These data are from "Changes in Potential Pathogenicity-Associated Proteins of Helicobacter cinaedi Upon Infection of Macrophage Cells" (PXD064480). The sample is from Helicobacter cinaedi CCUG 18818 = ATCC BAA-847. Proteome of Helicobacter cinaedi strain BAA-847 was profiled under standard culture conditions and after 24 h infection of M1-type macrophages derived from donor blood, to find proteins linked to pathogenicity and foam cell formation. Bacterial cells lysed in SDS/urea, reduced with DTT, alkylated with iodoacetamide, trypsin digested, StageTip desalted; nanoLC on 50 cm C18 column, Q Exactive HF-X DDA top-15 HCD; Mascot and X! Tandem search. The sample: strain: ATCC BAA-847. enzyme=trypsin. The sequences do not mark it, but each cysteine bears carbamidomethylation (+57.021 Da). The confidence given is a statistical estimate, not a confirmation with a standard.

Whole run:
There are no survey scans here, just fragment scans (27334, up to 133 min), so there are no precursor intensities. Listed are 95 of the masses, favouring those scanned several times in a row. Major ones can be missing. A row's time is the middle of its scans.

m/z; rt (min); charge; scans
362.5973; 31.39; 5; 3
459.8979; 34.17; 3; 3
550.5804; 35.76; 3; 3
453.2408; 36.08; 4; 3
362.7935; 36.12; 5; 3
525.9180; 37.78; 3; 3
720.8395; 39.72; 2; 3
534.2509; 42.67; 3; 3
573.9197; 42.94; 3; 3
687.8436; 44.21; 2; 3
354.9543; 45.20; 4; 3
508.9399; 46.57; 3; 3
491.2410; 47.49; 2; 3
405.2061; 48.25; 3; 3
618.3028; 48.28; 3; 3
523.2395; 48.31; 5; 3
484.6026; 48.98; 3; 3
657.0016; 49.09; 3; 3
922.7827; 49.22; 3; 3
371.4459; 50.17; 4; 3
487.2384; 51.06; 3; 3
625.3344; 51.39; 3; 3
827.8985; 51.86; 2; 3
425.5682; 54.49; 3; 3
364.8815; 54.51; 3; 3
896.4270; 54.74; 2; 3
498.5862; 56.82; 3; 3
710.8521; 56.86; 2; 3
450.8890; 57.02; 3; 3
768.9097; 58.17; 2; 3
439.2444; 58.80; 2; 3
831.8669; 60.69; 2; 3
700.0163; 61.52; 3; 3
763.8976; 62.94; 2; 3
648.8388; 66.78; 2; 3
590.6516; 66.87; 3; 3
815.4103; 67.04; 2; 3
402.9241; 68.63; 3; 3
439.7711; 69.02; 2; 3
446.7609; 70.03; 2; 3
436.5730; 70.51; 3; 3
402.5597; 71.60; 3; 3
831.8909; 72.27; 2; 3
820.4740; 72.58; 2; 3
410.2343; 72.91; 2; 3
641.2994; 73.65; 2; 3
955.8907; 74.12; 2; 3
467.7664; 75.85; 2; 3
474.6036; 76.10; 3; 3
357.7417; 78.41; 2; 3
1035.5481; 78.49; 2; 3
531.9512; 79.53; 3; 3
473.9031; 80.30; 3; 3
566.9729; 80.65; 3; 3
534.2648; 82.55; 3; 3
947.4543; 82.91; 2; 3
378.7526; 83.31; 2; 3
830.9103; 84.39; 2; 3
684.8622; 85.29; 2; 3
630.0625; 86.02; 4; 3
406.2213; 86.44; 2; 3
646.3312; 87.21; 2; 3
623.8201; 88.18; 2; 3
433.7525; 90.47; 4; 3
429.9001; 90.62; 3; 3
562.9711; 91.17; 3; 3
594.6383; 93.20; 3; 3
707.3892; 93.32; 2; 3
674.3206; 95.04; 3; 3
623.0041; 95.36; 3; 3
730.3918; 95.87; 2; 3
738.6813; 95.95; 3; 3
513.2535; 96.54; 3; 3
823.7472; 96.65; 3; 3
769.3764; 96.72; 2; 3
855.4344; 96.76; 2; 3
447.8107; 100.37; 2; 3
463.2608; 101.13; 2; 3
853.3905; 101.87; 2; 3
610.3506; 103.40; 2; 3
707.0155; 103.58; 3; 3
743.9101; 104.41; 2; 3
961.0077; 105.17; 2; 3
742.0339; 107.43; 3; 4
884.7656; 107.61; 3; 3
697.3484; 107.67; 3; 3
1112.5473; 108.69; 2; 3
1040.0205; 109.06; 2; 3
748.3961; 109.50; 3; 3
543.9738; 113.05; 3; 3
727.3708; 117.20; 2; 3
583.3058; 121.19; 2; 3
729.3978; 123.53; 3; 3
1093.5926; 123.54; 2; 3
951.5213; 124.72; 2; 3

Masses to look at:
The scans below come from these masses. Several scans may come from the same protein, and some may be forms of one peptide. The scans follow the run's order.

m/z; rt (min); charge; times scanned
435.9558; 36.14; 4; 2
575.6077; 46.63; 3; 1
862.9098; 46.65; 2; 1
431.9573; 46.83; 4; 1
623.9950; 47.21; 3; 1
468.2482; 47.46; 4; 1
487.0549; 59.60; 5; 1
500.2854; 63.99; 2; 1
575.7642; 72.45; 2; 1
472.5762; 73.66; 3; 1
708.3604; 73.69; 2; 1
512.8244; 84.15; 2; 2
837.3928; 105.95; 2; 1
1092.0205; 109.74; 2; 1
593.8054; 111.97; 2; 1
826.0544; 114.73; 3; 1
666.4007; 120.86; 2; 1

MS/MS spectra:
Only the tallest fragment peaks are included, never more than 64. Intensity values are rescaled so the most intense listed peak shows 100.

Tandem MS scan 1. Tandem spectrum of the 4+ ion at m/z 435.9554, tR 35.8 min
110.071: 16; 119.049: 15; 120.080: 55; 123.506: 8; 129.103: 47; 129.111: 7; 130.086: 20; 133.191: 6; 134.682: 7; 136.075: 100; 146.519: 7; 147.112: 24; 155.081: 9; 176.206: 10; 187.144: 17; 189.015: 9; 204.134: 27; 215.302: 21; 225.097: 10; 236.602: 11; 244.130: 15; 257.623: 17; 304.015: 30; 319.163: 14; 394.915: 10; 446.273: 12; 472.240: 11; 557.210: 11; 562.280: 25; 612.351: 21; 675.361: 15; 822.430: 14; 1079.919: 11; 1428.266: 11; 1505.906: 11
Top hit: YSHAM[Oxidation]NAQFLDKDGK [strong, 90%]
From: Proline--tRNA ligase (proS, A0AAI8MNU5)
Identified fragments: 110.071 -> H immonium | 120.080 -> F immonium | 129.103 -> y1-18 | 130.086 -> y1-17 | 136.075 -> Y immonium | 147.112 -> y1 | 204.134 -> y2 | 225.097 -> int(SH) | 244.130 -> int(DK) | 319.163 -> y3 | 472.240 -> int(LDKD) | 562.280 -> y5 | 675.361 -> y6 | 822.430 -> y7

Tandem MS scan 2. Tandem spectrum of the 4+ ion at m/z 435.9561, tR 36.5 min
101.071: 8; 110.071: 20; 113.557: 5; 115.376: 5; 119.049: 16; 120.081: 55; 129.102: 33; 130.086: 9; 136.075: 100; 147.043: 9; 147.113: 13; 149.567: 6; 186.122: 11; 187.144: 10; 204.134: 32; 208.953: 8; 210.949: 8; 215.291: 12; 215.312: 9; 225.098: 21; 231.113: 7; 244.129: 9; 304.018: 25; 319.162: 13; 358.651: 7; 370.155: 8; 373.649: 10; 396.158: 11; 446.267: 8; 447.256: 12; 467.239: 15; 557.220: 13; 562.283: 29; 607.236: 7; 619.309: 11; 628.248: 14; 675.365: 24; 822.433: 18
The same precursor as scan 1. Shared peaks include scan 1's y1, y2, y3, y5, y6 and y7.
Top hit: YSHAM[Oxidation]NAQFLDKDGK [very strong, 99%]
From: Proline--tRNA ligase (proS, A0AAI8MNU5)
Identified fragments: 101.071 -> Q immonium | 110.071 -> H immonium | 120.081 -> F immonium | 129.102 -> y1-18 | 130.086 -> y1-17 | 136.075 -> Y immonium | 147.113 -> y1 | 186.122 -> y2-18 | 204.134 -> y2 | 225.098 -> int(SH) | 244.129 -> int(DK) | 319.162 -> y3 | 370.155 -> b3-18 | 396.158 -> b7^2+ | 447.256 -> y4 | 467.239 -> y8-17^2+ | 562.283 -> y5 | 675.365 -> y6 | 822.433 -> y7

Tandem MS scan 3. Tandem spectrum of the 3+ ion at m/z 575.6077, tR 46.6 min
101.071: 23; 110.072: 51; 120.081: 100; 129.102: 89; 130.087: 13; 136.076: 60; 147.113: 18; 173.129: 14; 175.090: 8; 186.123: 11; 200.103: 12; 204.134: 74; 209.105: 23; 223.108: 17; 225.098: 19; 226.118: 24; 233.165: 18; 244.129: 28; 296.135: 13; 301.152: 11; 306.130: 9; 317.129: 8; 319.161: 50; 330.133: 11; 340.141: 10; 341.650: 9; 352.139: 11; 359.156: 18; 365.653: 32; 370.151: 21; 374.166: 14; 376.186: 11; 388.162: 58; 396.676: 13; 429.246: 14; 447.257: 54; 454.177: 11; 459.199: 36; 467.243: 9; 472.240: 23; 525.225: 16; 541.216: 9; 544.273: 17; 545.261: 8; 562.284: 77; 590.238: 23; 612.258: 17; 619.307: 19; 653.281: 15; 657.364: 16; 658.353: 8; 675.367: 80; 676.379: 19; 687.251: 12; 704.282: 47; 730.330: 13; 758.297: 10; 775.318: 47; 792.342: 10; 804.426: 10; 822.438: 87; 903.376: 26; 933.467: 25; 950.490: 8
Compared with scan 1, this peptide measures about 15.99 Da lighter. Shared peaks include scan 1's y1, y2, y3, y5, y6 and y7.
Top hit: YSHAMNAQFLDKDGK [very strong, 99%]
From: Proline--tRNA ligase (proS, A0AAI8MNU5)
Identified fragments: 101.071 -> Q immonium | 110.072 -> H immonium | 120.081 -> F immonium | 129.102 -> y1-18 | 130.087 -> y1-17 | 136.076 -> Y immonium | 147.113 -> y1 | 186.123 -> y2-18 | 200.103 -> int(AQ) | 204.134 -> y2 | 209.105 -> int(HA) | 223.108 -> a2 | 225.098 -> int(SH) | 244.129 -> int(DK) | 296.135 -> int(SHA) | 301.152 -> y3-18 | 317.129 -> int(AMN) | 319.161 -> y3 | 359.156 -> int(DKD) | 370.151 -> b3-18 | 376.186 -> int(FLD) | 388.162 -> b3 | 429.246 -> y4-18 | 447.257 -> y4 | 459.199 -> b4 | 472.240 -> int(LDKD) | 544.273 -> y5-18 | 545.261 -> y5-17 | 562.284 -> y5 | 590.238 -> b5 | 657.364 -> y6-18 | 675.367 -> y6 | 687.251 -> b6-17 | 704.282 -> b6 | 758.297 -> b7-17 | 775.318 -> b7 | 804.426 -> y7-18 | 822.438 -> y7 | 903.376 -> b8 | 933.467 -> y8-17 | 950.490 -> y8

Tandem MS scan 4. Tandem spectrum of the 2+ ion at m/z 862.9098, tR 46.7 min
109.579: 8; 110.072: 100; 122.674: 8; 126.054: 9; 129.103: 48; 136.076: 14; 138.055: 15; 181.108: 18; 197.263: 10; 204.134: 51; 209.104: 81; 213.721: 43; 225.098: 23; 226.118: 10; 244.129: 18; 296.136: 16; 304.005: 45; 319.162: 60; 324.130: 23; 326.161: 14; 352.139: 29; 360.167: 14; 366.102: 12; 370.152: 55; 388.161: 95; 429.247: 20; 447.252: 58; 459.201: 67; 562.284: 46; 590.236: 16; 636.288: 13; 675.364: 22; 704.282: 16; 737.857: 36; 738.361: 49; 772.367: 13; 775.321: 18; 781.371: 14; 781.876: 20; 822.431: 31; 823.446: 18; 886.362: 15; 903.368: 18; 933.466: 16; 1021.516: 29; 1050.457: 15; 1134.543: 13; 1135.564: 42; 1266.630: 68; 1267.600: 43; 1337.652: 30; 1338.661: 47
Same neutral mass as scan 3, at another charge and at about the same time. Shared peaks include that scan's b7, b8, y2, y3, y4, y5, y6 and y7.
Top hit: YSHAMNAQFLDKDGK [very strong, 99%]
From: Proline--tRNA ligase (proS, A0AAI8MNU5)
Identified fragments: 110.072 -> H immonium | 129.103 -> y1-18 | 136.076 -> Y immonium | 181.108 -> int(HA-28) | 204.134 -> y2 | 209.104 -> int(HA) | 225.098 -> int(SH) | 244.129 -> int(DK) | 296.136 -> int(SHA) | 319.162 -> y3 | 360.167 -> a3 | 370.152 -> b3-18 | 388.161 -> b3 | 429.247 -> y4-18 | 447.252 -> y4 | 459.201 -> b4 | 562.284 -> y5 | 590.236 -> b5 | 675.364 -> y6 | 704.282 -> b6 | 737.857 -> y13^2+ | 738.361 -> y13^2+ iso1 | 772.367 -> y14-18^2+ | 775.321 -> b7 | 781.371 -> y14^2+ | 781.876 -> y14^2+ iso1 | 822.431 -> y7 | 886.362 -> b8-17 | 903.368 -> b8 | 933.466 -> y8-17 | 1021.516 -> y9 | 1050.457 -> b9 | 1135.564 -> y10 | 1266.630 -> y11 | 1337.652 -> y12 | 1338.661 -> y12 iso1

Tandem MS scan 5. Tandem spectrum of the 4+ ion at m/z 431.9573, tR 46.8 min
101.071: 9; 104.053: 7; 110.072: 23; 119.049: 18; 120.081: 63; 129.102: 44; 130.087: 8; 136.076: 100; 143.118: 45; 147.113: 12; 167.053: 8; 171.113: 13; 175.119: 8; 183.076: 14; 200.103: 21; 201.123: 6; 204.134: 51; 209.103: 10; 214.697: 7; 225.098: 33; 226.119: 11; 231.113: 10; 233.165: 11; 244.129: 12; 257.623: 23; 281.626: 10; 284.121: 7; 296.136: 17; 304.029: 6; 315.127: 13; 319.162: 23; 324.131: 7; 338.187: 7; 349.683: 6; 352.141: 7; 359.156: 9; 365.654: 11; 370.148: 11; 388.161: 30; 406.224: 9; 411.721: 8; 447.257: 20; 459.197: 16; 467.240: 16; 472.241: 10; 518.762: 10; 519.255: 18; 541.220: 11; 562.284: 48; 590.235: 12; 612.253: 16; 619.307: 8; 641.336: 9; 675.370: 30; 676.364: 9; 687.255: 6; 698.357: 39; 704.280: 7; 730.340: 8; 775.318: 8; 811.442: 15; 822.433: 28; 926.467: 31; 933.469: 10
The same neutral mass as scan 3, in a different charge state and at about the same time. Shared peaks include that scan's b7, y1, y2, y3, y4, y5, y6 and y7.
Top hit: YSHAMNAQFLDKDGK [very strong, 99%]
From: Proline--tRNA ligase (proS, A0AAI8MNU5)
Identified fragments: 101.071 -> Q immonium | 104.053 -> M immonium | 110.072 -> H immonium | 120.081 -> F immonium | 129.102 -> y1-18 | 130.087 -> y1-17 | 136.076 -> Y immonium | 147.113 -> y1 | 200.103 -> int(AQ) | 204.134 -> y2 | 209.103 -> int(HA) | 225.098 -> int(SH) | 244.129 -> int(DK) | 296.136 -> int(SHA) | 319.162 -> y3 | 338.187 -> y6^2+ | 359.156 -> int(DKD) | 370.148 -> b3-18 | 388.161 -> b3 | 411.721 -> y7^2+ | 447.257 -> y4 | 459.197 -> b4 | 467.240 -> y8-17^2+ | 472.241 -> int(LDKD) | 562.284 -> y5 | 590.235 -> b5 | 675.370 -> y6 | 687.255 -> b6-17 | 704.280 -> b6 | 775.318 -> b7 | 822.433 -> y7 | 933.469 -> y8-17
Probable second peptide in the scan: AVAQDIGSHIER, 3+, precursor 432.56. Ions: 171.113 -> b2 | 175.119 -> y1 | 641.336 -> y5 | 698.357 -> y6 | 811.442 -> y7 | 926.467 -> y8

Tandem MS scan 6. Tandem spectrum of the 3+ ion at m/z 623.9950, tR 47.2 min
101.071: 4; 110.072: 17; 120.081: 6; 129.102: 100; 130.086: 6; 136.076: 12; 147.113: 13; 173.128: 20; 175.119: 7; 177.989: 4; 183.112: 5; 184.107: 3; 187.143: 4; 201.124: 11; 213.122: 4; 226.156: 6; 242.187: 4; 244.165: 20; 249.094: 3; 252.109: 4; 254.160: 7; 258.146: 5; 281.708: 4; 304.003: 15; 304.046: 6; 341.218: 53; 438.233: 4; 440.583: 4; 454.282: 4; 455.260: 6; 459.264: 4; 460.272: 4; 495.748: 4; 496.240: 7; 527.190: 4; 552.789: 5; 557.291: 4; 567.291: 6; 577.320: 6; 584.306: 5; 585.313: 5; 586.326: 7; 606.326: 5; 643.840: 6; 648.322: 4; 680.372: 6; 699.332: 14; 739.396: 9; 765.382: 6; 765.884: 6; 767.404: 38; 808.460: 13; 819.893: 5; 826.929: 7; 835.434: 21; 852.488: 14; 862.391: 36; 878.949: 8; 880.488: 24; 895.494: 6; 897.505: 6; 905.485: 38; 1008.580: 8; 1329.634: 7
Top hit: LSPRPSELKYDENPPK [very strong, 99%]
From: Proline--tRNA ligase (proS, A0AAI8MNU5)
Identified fragments: 129.102 -> y1-18 | 130.086 -> y1-17 | 136.076 -> Y immonium | 147.113 -> y1 | 173.128 -> a2 | 183.112 -> b2-18 | 201.124 -> b2 | 226.156 -> y2-18 | 242.187 -> int(LK) | 244.165 -> y2 | 254.160 -> int(PR) | 341.218 -> y3 | 438.233 -> y4-17 | 454.282 -> b4 | 455.260 -> y4 | 495.748 -> y8^2+ | 557.291 -> y14^3+ | 567.291 -> int(PRPSE) | 577.320 -> b10-18^2+ | 584.306 -> y5 | 586.326 -> b10^2+ | 643.840 -> b11^2+ | 680.372 -> int(PRPSEL) | 699.332 -> y6 | 765.382 -> b13^2+ | 765.884 -> b13^2+ iso1 | 767.404 -> b7 | 835.434 -> y14^2+ | 852.488 -> a8 | 862.391 -> y7 | 878.949 -> y15^2+ | 880.488 -> b8 | 1008.580 -> b9

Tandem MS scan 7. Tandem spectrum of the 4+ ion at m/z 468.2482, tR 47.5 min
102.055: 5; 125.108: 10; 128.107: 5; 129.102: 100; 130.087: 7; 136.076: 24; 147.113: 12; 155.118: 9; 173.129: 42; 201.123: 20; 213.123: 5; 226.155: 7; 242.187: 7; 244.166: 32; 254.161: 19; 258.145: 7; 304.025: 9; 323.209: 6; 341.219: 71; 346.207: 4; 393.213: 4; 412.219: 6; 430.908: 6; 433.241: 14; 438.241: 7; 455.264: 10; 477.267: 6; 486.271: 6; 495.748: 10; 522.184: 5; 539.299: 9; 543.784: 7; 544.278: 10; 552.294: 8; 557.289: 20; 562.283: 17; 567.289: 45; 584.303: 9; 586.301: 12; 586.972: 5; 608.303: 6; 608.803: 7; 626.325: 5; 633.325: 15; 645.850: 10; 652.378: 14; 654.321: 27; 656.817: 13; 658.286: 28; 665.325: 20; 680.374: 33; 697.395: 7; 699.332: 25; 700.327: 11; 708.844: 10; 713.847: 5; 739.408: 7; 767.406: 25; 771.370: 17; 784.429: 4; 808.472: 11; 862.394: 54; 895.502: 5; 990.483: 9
The same neutral mass as scan 6, at another charge and at about the same time. Shared peaks include scan 6's y2, y3, y4, y5, y6, y7, y8^2+ and y14^3+.
Top hit: LSPRPSELKYDENPPK [very strong, 99%]
From: Proline--tRNA ligase (proS, A0AAI8MNU5)
Identified fragments: 102.055 -> E immonium | 129.102 -> y1-18 | 130.087 -> y1-17 | 136.076 -> Y immonium | 147.113 -> y1 | 173.129 -> a2 | 201.123 -> b2 | 226.155 -> y2-18 | 242.187 -> int(LK) | 244.166 -> y2 | 254.161 -> int(PR) | 323.209 -> y3-18 | 341.219 -> y3 | 455.264 -> y4 | 495.748 -> y8^2+ | 522.184 -> int(YDEN) | 552.294 -> y9^2+ | 557.289 -> y14^3+ | 567.289 -> int(PRPSE) | 584.303 -> y5 | 586.301 -> y15^3+ | 608.303 -> y10-17^2+ | 608.803 -> y10-17^2+ iso1 | 680.374 -> int(PRPSEL) | 699.332 -> y6 | 739.408 -> a7 | 767.406 -> b7 | 862.394 -> y7 | 990.483 -> y8

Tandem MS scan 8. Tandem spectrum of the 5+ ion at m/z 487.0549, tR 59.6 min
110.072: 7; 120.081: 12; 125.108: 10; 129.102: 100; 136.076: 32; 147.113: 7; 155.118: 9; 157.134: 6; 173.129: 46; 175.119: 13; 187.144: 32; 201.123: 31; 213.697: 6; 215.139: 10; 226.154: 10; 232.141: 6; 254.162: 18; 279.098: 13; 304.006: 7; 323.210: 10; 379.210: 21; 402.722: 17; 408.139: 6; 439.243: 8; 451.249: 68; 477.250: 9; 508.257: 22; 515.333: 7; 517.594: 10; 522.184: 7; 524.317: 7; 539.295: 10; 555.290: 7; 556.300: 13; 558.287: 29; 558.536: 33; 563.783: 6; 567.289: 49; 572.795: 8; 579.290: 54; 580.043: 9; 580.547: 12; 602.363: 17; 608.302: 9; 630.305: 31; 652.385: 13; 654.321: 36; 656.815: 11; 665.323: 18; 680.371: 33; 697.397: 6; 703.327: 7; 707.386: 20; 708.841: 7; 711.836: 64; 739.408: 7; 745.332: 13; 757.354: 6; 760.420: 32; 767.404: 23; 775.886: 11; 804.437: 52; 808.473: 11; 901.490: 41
Top hit: LSPRPSELKYDENPPKAEFGR selected as M+1 [very strong, 99%]
From: Proline--tRNA ligase (proS, A0AAI8MNU5)
Identified fragments: 120.081 -> F immonium | 136.076 -> Y immonium | 173.129 -> a2 | 175.119 -> y1 | 201.123 -> b2 | 226.154 -> int(PK) | 232.141 -> y2 | 254.162 -> int(PR) | 279.098 -> int(YD) | 323.210 -> int(PPK) | 379.210 -> y3 | 402.722 -> y7^2+ | 408.139 -> int(YDE) | 451.249 -> y8^2+ | 508.257 -> y4 | 517.594 -> y13^3+ | 522.184 -> int(YDEN) | 555.290 -> y14^3+ | 563.783 -> y10-18^2+ | 567.289 -> int(PRPSE) | 572.795 -> y10^2+ | 579.290 -> y5 | 630.305 -> y11^2+ | 680.371 -> int(PRPSEL) | 703.327 -> y12-17^2+ | 707.386 -> y6 | 711.836 -> y12^2+ | 739.408 -> a7 | 767.404 -> b7 | 775.886 -> y13^2+ | 804.437 -> y7 | 901.490 -> y8

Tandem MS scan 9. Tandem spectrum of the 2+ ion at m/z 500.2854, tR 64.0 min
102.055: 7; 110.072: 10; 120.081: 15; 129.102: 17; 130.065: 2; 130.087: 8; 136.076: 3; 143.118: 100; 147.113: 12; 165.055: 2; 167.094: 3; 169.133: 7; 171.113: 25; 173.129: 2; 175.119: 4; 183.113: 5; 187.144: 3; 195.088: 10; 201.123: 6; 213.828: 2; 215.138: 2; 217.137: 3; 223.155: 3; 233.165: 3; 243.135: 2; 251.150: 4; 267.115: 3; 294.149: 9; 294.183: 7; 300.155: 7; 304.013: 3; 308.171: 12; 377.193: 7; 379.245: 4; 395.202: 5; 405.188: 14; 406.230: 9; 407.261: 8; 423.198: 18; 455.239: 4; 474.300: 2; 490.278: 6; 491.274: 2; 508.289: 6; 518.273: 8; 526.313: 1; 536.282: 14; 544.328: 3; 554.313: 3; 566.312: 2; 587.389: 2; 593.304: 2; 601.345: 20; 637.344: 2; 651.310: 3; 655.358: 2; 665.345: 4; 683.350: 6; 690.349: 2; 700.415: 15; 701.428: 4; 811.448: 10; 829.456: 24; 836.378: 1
Top hit: GIEVGHIFK [very strong, 99%]
From: Proline--tRNA ligase (proS, A0AAI8MNU5)
Identified fragments: 102.055 -> E immonium | 110.072 -> H immonium | 120.081 -> F immonium | 129.102 -> y1-18 | 130.087 -> y1-17 | 143.118 -> a2 | 147.113 -> y1 | 167.094 -> int(GH-28) | 171.113 -> b2 | 195.088 -> int(GH) | 215.138 -> int(IE-28) | 223.155 -> int(HI-28) | 243.135 -> int(IE) | 251.150 -> int(HI) | 294.183 -> y2 | 300.155 -> b3 | 308.171 -> int(GHI) | 406.230 -> y7-18^2+ | 407.261 -> y3 | 423.198 -> int(EVGH) | 455.239 -> int(GHIF) | 491.274 -> precursor-18^2+ | 526.313 -> y4-18 | 544.328 -> y4 | 593.304 -> b6 | 601.345 -> y5 | 700.415 -> y6 | 811.448 -> y7-18 | 829.456 -> y7

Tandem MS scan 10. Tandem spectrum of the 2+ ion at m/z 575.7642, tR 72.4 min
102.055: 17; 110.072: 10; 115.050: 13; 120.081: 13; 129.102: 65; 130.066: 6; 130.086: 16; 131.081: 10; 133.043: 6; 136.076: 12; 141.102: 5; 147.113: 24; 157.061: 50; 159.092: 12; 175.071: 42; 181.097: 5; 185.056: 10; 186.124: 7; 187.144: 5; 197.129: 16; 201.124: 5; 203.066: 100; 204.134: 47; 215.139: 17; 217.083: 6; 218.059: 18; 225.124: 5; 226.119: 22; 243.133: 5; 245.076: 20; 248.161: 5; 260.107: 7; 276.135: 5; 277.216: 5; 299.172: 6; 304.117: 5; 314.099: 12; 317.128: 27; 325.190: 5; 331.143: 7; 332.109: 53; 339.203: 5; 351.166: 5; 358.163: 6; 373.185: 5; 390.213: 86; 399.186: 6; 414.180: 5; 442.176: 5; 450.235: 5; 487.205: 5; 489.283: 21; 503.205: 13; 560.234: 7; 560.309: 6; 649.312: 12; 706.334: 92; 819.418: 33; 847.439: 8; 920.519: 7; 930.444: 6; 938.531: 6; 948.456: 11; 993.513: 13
Top hit: SDELGCVWGK [very strong, 99%]
From: Proline--tRNA ligase (proS, A0AAI8MNU5)
Identified fragments: 102.055 -> E immonium | 129.102 -> y1-18 | 130.086 -> y1-17 | 133.043 -> C(cam) immonium | 147.113 -> y1 | 159.092 -> W immonium | 175.071 -> a2 | 185.056 -> b2-18 | 186.124 -> y2-18 | 203.066 -> b2 | 204.134 -> y2 | 215.139 -> int(EL-28) | 217.083 -> int(DE-28) | 218.059 -> int(GC) | 225.124 -> int(EL-18) | 243.133 -> int(EL) | 245.076 -> int(DE) | 260.107 -> int(CV) | 304.117 -> a3 | 314.099 -> b3-18 | 317.128 -> int(GCV) | 331.143 -> int(LGC) | 332.109 -> b3 | 358.163 -> int(DEL) | 373.185 -> y3-17 | 390.213 -> y3 | 489.283 -> y4 | 503.205 -> int(GCVW) | 649.312 -> y5 | 706.334 -> y6 | 819.418 -> y7 | 930.444 -> y8-18 | 948.456 -> y8

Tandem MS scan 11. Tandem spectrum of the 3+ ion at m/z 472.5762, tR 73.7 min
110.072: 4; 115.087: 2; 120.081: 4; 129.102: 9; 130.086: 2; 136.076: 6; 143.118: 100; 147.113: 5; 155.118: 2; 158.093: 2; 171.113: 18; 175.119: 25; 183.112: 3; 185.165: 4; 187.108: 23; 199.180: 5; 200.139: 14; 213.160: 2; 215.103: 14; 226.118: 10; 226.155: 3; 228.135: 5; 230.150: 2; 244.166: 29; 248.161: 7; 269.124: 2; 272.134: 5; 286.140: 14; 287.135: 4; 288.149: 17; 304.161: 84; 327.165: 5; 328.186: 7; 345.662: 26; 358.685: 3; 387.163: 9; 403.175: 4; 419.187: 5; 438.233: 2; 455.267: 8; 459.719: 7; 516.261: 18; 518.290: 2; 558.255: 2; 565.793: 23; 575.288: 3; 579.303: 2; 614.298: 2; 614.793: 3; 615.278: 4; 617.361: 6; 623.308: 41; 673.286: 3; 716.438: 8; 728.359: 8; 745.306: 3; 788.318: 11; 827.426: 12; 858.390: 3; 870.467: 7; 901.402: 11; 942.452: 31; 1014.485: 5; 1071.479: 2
Top hit: GIDVLLDDRDER [very strong, 99%]
From: Proline--tRNA ligase (proS, A0AAI8MNU5)
Identified fragments: 143.118 -> a2 | 158.093 -> y1-17 | 171.113 -> b2 | 175.119 -> y1 | 185.165 -> int(VL-28) | 187.108 -> int(DV-28) | 213.160 -> int(VL) | 215.103 -> int(DV) | 272.134 -> int(DR) | 286.140 -> b3 | 287.135 -> y2-17 | 288.149 -> y4^2+ | 304.161 -> y2 | 328.186 -> int(IDV) | 345.662 -> y5^2+ | 387.163 -> int(DDR) | 403.175 -> y6^2+ | 419.187 -> y3 | 459.719 -> y7^2+ | 516.261 -> y8^2+ | 565.793 -> y9^2+ | 575.288 -> y4 | 614.298 -> y10-18^2+ | 614.793 -> y10-17^2+ | 623.308 -> y10^2+ | 673.286 -> y5-17 | 788.318 -> y6-17 | 901.402 -> y7-17 | 1014.485 -> y8-17

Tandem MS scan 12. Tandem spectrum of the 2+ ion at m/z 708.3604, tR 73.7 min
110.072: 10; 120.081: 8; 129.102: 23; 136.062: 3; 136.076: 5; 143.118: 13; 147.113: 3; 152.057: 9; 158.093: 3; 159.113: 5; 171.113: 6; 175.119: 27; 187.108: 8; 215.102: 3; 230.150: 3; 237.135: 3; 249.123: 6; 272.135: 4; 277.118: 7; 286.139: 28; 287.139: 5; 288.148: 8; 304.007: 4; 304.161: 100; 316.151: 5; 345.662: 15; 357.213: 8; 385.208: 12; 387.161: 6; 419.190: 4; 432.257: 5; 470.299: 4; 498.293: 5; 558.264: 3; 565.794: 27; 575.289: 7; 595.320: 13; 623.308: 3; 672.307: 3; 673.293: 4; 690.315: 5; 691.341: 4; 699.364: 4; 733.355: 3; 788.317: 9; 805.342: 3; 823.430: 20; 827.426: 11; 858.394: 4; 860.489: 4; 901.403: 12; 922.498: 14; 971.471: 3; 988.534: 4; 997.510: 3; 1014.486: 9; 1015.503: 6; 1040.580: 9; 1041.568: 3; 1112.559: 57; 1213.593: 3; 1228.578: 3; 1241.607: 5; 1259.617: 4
The same neutral mass as scan 11, in a different charge state and at about the same time. Recurring here: that scan's b2, b3, y1, y2, y3, y4, y9^2+ and y10^2+.
Top hit: GIDVLLDDRDER [very strong, 99%]
From: Proline--tRNA ligase (proS, A0AAI8MNU5)
Identified fragments: 143.118 -> a2 | 158.093 -> y1-17 | 171.113 -> b2 | 175.119 -> y1 | 187.108 -> int(DV-28) | 215.102 -> int(DV) | 272.135 -> int(DR) | 286.139 -> b3 | 304.161 -> y2 | 357.213 -> a4 | 385.208 -> b4 | 387.161 -> int(DDR) | 419.190 -> y3 | 470.299 -> a5 | 498.293 -> b5 | 558.264 -> y4-17 | 565.794 -> y9^2+ | 575.289 -> y4 | 623.308 -> y10^2+ | 672.307 -> y5-18 | 673.293 -> y5-17 | 690.315 -> y5 | 788.317 -> y6-17 | 805.342 -> y6 | 901.403 -> y7-17 | 1014.486 -> y8-17 | 1112.559 -> b10 | 1228.578 -> y10-17 | 1241.607 -> b11

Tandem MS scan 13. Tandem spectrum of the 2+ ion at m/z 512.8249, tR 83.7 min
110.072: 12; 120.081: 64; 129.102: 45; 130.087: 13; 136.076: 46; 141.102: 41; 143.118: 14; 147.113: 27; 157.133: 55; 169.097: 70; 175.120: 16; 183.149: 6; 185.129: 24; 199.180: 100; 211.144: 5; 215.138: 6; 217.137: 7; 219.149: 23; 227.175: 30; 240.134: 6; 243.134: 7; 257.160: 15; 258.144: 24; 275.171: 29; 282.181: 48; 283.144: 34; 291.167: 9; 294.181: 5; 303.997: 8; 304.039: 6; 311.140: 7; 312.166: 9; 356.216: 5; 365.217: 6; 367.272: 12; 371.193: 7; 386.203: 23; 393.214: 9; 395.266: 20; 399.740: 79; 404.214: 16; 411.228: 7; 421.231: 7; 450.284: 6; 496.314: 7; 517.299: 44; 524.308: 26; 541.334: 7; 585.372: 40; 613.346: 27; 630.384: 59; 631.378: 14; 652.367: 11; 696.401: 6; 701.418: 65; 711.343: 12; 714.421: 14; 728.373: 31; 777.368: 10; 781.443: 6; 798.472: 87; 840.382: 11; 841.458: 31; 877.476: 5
Top hit: ILPAILEQK [very strong, 99%]
From: Proline--tRNA ligase (proS, A0AAI8MNU5)
Identified fragments: 129.102 -> y1-18 | 130.087 -> y1-17 | 141.102 -> int(PA-28) | 147.113 -> y1 | 169.097 -> int(PA) | 183.149 -> int(LP-28) | 199.180 -> a2 | 211.144 -> int(LP) | 215.138 -> int(LE-28) | 227.175 -> b2 | 243.134 -> int(LE) | 257.160 -> y2-18 | 258.144 -> y2-17 | 275.171 -> y2 | 282.181 -> int(LPA) | 356.216 -> int(ILE) | 367.272 -> a4 | 371.193 -> int(LEQ) | 386.203 -> y3-18 | 395.266 -> b4 | 399.740 -> y7^2+ | 404.214 -> y3 | 517.299 -> y4 | 524.308 -> int(PAILE) | 630.384 -> y5 | 652.367 -> int(PAILEQ) | 701.418 -> y6 | 781.443 -> y7-17 | 798.472 -> y7
Probable second peptide in the scan: ALLDYFKR, 2+, precursor 513.29. Ions: 175.120 -> y1 | 185.129 -> b2 | 450.284 -> y3 | 613.346 -> y4 | 728.373 -> y5 | 841.458 -> y6

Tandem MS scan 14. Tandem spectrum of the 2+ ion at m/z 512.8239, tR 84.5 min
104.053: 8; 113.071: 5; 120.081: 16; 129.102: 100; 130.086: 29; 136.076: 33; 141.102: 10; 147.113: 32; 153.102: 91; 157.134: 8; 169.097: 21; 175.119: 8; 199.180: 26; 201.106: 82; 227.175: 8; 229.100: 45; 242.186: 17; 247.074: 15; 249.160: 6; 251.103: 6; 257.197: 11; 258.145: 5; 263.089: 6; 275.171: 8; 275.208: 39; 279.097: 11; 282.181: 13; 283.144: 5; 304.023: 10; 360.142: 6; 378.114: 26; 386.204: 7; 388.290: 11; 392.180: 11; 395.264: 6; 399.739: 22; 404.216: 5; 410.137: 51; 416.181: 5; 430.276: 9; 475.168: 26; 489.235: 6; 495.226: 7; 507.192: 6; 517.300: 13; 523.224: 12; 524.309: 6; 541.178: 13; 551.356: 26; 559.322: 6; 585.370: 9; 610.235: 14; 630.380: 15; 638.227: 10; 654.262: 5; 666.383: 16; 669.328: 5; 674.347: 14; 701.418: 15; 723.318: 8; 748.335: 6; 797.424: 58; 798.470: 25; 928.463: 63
The same precursor as scan 13. Shared peaks include that scan's y1, y2, y3, y4, y5, y6, y7 and y7^2+.
Top hit: ILPAILEQK [very strong, 99%]
From: Proline--tRNA ligase (proS, A0AAI8MNU5)
Identified fragments: 129.102 -> y1-18 | 130.086 -> y1-17 | 147.113 -> y1 | 199.180 -> a2 | 227.175 -> b2 | 258.145 -> y2-17 | 275.171 -> y2 | 386.204 -> y3-18 | 395.264 -> b4 | 399.739 -> y7^2+ | 404.216 -> y3 | 517.300 -> y4 | 630.380 -> y5 | 701.418 -> y6 | 798.470 -> y7

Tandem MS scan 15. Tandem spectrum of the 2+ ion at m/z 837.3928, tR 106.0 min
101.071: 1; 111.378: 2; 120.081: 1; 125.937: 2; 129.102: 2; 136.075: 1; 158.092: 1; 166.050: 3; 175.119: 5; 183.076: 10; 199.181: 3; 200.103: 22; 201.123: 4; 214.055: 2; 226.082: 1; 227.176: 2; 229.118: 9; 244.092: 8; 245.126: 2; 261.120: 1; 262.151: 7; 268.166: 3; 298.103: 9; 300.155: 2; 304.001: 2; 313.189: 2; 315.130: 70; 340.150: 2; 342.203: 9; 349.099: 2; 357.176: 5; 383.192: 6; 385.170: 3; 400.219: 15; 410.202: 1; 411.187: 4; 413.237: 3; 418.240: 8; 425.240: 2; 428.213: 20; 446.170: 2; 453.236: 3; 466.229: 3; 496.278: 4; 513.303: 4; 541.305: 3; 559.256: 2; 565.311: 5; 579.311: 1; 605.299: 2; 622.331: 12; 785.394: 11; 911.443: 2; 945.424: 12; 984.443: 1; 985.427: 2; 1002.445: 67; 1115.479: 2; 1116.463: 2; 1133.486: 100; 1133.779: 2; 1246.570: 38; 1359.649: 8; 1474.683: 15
Top hit: AQDLIMGCYGFGVSR [very strong, 99%]
From: Proline--tRNA ligase (proS, A0AAI8MNU5)
Identified fragments: 101.071 -> Q immonium | 120.081 -> F immonium | 136.075 -> Y immonium | 158.092 -> y1-17 | 175.119 -> y1 | 183.076 -> b2-17 | 199.181 -> int(LI-28) | 200.103 -> b2 | 201.123 -> int(DL-28) | 227.176 -> int(LI) | 229.118 -> int(DL) | 244.092 -> int(QD) | 245.126 -> y2-17 | 262.151 -> y2 | 298.103 -> b3-17 | 315.130 -> b3 | 342.203 -> int(DLI) | 349.099 -> int(MGC) | 357.176 -> int(QDL) | 400.219 -> a4 | 410.202 -> b4-18 | 411.187 -> b4-17 | 418.240 -> y4 | 428.213 -> b4 | 565.311 -> y5 | 605.299 -> y6-17 | 622.331 -> y6 | 785.394 -> y7 | 945.424 -> y8 | 984.443 -> y9-18 | 985.427 -> y9-17 | 1002.445 -> y9 | 1115.479 -> y10-18 | 1116.463 -> y10-17 | 1133.486 -> y10 | 1246.570 -> y11 | 1359.649 -> y12 | 1474.683 -> y13

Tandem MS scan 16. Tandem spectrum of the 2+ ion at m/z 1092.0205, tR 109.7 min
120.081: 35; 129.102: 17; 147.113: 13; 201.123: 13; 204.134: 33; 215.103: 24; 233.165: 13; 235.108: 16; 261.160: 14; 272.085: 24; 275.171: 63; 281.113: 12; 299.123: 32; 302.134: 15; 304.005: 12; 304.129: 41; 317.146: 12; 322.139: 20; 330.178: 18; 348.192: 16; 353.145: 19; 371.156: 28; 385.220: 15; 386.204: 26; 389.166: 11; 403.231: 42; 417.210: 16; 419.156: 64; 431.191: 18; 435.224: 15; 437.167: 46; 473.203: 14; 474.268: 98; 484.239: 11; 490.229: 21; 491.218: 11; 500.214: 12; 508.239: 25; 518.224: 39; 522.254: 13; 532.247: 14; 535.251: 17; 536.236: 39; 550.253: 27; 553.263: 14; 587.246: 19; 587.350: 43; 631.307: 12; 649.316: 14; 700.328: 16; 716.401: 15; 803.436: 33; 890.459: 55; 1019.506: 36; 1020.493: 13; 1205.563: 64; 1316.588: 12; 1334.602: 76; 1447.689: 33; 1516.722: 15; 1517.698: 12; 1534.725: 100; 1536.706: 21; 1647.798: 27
Top hit: VDSSFISLEDAESSEIAQAGK [very strong, 99%]
From: Proline--tRNA ligase (proS, A0AAI8MNU5)
Identified fragments: 120.081 -> F immonium | 129.102 -> y1-18 | 147.113 -> y1 | 201.123 -> int(IS) | 204.134 -> y2 | 215.103 -> b2 | 233.165 -> int(FI-28) | 235.108 -> int(SF) | 261.160 -> int(FI) | 275.171 -> y3 | 302.134 -> b3 | 304.129 -> int(SSF-18) | 322.139 -> int(SSF) | 330.178 -> int(SFI-18) | 348.192 -> int(SFI) | 371.156 -> b4-18 | 385.220 -> y4-18 | 386.204 -> y4-17 | 389.166 -> b4 | 403.231 -> y4 | 435.224 -> int(SSFI) | 437.167 -> int(DSSF) | 474.268 -> y5 | 508.239 -> a5 | 518.224 -> b5-18 | 536.236 -> b5 | 587.350 -> y6 | 631.307 -> b6-18 | 649.316 -> b6 | 716.401 -> y7 | 890.459 -> y9 | 1019.506 -> y10 | 1205.563 -> y12 | 1316.588 -> y13-18 | 1334.602 -> y13 | 1447.689 -> y14 | 1516.722 -> y15-18 | 1517.698 -> y15-17 | 1534.725 -> y15 | 1647.798 -> y16

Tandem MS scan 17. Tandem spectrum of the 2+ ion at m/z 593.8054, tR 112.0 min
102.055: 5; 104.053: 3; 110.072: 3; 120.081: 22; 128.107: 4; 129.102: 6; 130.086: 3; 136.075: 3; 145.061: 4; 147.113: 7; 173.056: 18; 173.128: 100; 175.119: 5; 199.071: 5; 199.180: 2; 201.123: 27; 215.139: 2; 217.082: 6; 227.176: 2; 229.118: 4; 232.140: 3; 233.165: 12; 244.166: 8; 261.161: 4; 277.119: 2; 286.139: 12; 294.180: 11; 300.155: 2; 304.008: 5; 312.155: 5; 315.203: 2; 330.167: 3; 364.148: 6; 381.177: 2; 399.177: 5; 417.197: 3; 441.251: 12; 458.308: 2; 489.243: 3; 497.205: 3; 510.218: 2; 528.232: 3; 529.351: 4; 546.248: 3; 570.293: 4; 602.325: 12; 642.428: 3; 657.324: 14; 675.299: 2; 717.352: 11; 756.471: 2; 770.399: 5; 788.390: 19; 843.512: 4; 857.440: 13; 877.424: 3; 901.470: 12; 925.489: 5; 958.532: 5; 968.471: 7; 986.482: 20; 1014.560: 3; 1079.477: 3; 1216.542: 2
Top hit: SIESLSEFFK [very strong, 99%]
From: Proline--tRNA ligase (proS, A0AAI8MNU5)
Identified fragments: 102.055 -> E immonium | 120.081 -> F immonium | 129.102 -> y1-18 | 130.086 -> y1-17 | 147.113 -> y1 | 173.128 -> a2 | 199.071 -> int(ES-18) | 201.123 -> b2 | 217.082 -> int(ES) | 277.119 -> int(EF) | 294.180 -> y2 | 312.155 -> b3-18 | 330.167 -> b3 | 364.148 -> int(SEF) | 417.197 -> b4 | 441.251 -> y3 | 570.293 -> y4 | 657.324 -> y5 | 770.399 -> y6 | 857.440 -> y7 | 968.471 -> y8-18 | 986.482 -> y8

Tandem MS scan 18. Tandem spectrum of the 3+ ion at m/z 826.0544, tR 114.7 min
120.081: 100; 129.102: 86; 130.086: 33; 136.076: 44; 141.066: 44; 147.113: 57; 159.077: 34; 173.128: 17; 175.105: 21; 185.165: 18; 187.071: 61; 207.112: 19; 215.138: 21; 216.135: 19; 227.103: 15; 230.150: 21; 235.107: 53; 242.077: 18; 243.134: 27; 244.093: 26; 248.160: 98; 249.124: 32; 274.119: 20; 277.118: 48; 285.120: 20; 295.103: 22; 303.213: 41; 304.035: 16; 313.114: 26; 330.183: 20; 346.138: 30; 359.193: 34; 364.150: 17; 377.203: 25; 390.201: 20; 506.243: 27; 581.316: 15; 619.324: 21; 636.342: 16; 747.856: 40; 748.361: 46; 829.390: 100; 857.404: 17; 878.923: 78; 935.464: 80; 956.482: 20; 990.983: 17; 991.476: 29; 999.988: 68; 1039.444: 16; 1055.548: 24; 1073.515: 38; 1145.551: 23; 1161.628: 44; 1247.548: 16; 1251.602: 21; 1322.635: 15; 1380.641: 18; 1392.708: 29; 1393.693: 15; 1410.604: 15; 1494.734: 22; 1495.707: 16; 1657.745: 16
Top hit: ADGSFELVYGFVRGDDEIEETK [very strong, 99%]
From: Proline--tRNA ligase (proS, A0AAI8MNU5)
Identified fragments: 120.081 -> F immonium | 129.102 -> y1-18 | 130.086 -> y1-17 | 136.076 -> Y immonium | 147.113 -> y1 | 159.077 -> a2 | 187.071 -> b2 | 207.112 -> int(SF-28) | 215.138 -> int(EL-28) | 230.150 -> y2-18 | 235.107 -> int(SF) | 243.134 -> int(EL) | 244.093 -> b3 | 248.160 -> y2 | 249.124 -> int(FE-28) | 277.118 -> int(FE) | 313.114 -> b4-18 | 346.138 -> int(SFE-18) | 359.193 -> y3-18 | 364.150 -> int(SFE) | 377.203 -> y3 | 390.201 -> int(FEL) | 506.243 -> y4 | 619.324 -> y5 | 747.856 -> y13^2+ | 748.361 -> y6 | 829.390 -> y14^2+ | 878.923 -> y15^2+ | 935.464 -> y16^2+ | 990.983 -> y17-18^2+ | 991.476 -> y17-17^2+ | 999.988 -> y17^2+ | 1073.515 -> y18^2+ | 1145.551 -> y20^2+

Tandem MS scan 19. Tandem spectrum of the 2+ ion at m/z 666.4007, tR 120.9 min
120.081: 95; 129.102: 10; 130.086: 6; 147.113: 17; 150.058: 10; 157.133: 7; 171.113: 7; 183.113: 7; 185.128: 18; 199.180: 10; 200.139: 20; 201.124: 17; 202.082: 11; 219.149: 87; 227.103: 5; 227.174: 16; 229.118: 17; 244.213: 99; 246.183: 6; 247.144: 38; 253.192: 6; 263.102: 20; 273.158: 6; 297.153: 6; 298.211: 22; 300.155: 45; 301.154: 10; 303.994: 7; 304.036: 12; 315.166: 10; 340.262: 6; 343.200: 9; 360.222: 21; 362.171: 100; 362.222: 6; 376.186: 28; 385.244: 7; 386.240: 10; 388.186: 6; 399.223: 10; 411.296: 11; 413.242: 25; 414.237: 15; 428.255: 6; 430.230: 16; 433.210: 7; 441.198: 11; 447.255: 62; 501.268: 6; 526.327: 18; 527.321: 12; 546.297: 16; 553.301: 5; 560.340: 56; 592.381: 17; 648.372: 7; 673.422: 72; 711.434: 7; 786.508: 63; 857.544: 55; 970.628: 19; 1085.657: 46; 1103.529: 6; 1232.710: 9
Top hit: VFDLAIIISNVK [very strong, 99%]
From: Proline--tRNA ligase (proS, A0AAI8MNU5)
Identified fragments: 120.081 -> F immonium | 129.102 -> y1-18 | 130.086 -> y1-17 | 147.113 -> y1 | 157.133 -> int(LA-28) | 183.113 -> int(IS-18) | 185.128 -> int(LA) | 199.180 -> int(II-28) | 201.124 -> int(IS) | 202.082 -> int(SN) | 219.149 -> a2 | 227.174 -> int(II) | 229.118 -> int(DL) | 246.183 -> y2 | 247.144 -> b2 | 263.102 -> int(FD) | 297.153 -> int(ISN-18) | 298.211 -> int(LAI) | 300.155 -> int(DLA) | 315.166 -> int(ISN) | 340.262 -> int(III) | 343.200 -> y3-17 | 360.222 -> y3 | 362.171 -> b3 | 376.186 -> int(FDL) | 385.244 -> y7-17^2+ | 411.296 -> int(LAII) | 413.242 -> int(DLAI) | 414.237 -> int(ISNV) | 430.230 -> y4-17 | 447.255 -> y4 | 546.297 -> b5 | 560.340 -> y5 | 673.422 -> y6 | 786.508 -> y7 | 857.544 -> y8 | 970.628 -> y9 | 1085.657 -> y10

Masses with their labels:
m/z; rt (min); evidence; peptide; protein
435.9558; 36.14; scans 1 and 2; YSHAM[Oxidation]NAQFLDKDGK; proS
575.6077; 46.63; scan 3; YSHAMNAQFLDKDGK; proS
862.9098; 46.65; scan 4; YSHAMNAQFLDKDGK; proS
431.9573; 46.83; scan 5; YSHAMNAQFLDKDGK; proS
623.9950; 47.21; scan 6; LSPRPSELKYDENPPK; proS
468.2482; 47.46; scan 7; LSPRPSELKYDENPPK; proS
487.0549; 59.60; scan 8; LSPRPSELKYDENPPKAEFGR selected as M+1; proS
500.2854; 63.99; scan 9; GIEVGHIFK; proS
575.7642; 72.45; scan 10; SDELGCVWGK; proS
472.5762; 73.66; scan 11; GIDVLLDDRDER; proS
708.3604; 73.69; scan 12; GIDVLLDDRDER; proS
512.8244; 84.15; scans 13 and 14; ILPAILEQK; proS
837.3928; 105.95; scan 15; AQDLIMGCYGFGVSR; proS
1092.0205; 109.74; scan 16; VDSSFISLEDAESSEIAQAGK; proS
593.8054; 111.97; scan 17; SIESLSEFFK; proS
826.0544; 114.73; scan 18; ADGSFELVYGFVRGDDEIEETK; proS
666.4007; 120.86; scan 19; VFDLAIIISNVK; proS

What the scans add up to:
- Scans 1, 2, 3, 4, 5, 6, 7, 8, 9, 10, 11, 12, 13, 14, 15, 16, 17, 18 and 19: 12 peptides of Proline--tRNA ligase (proS, A0AAI8MNU5). These scans cover residues 242-262, 270-279, 296-317, 325-345, 428-436, 441-489, 493-504 and 523-534 of its 593 residues.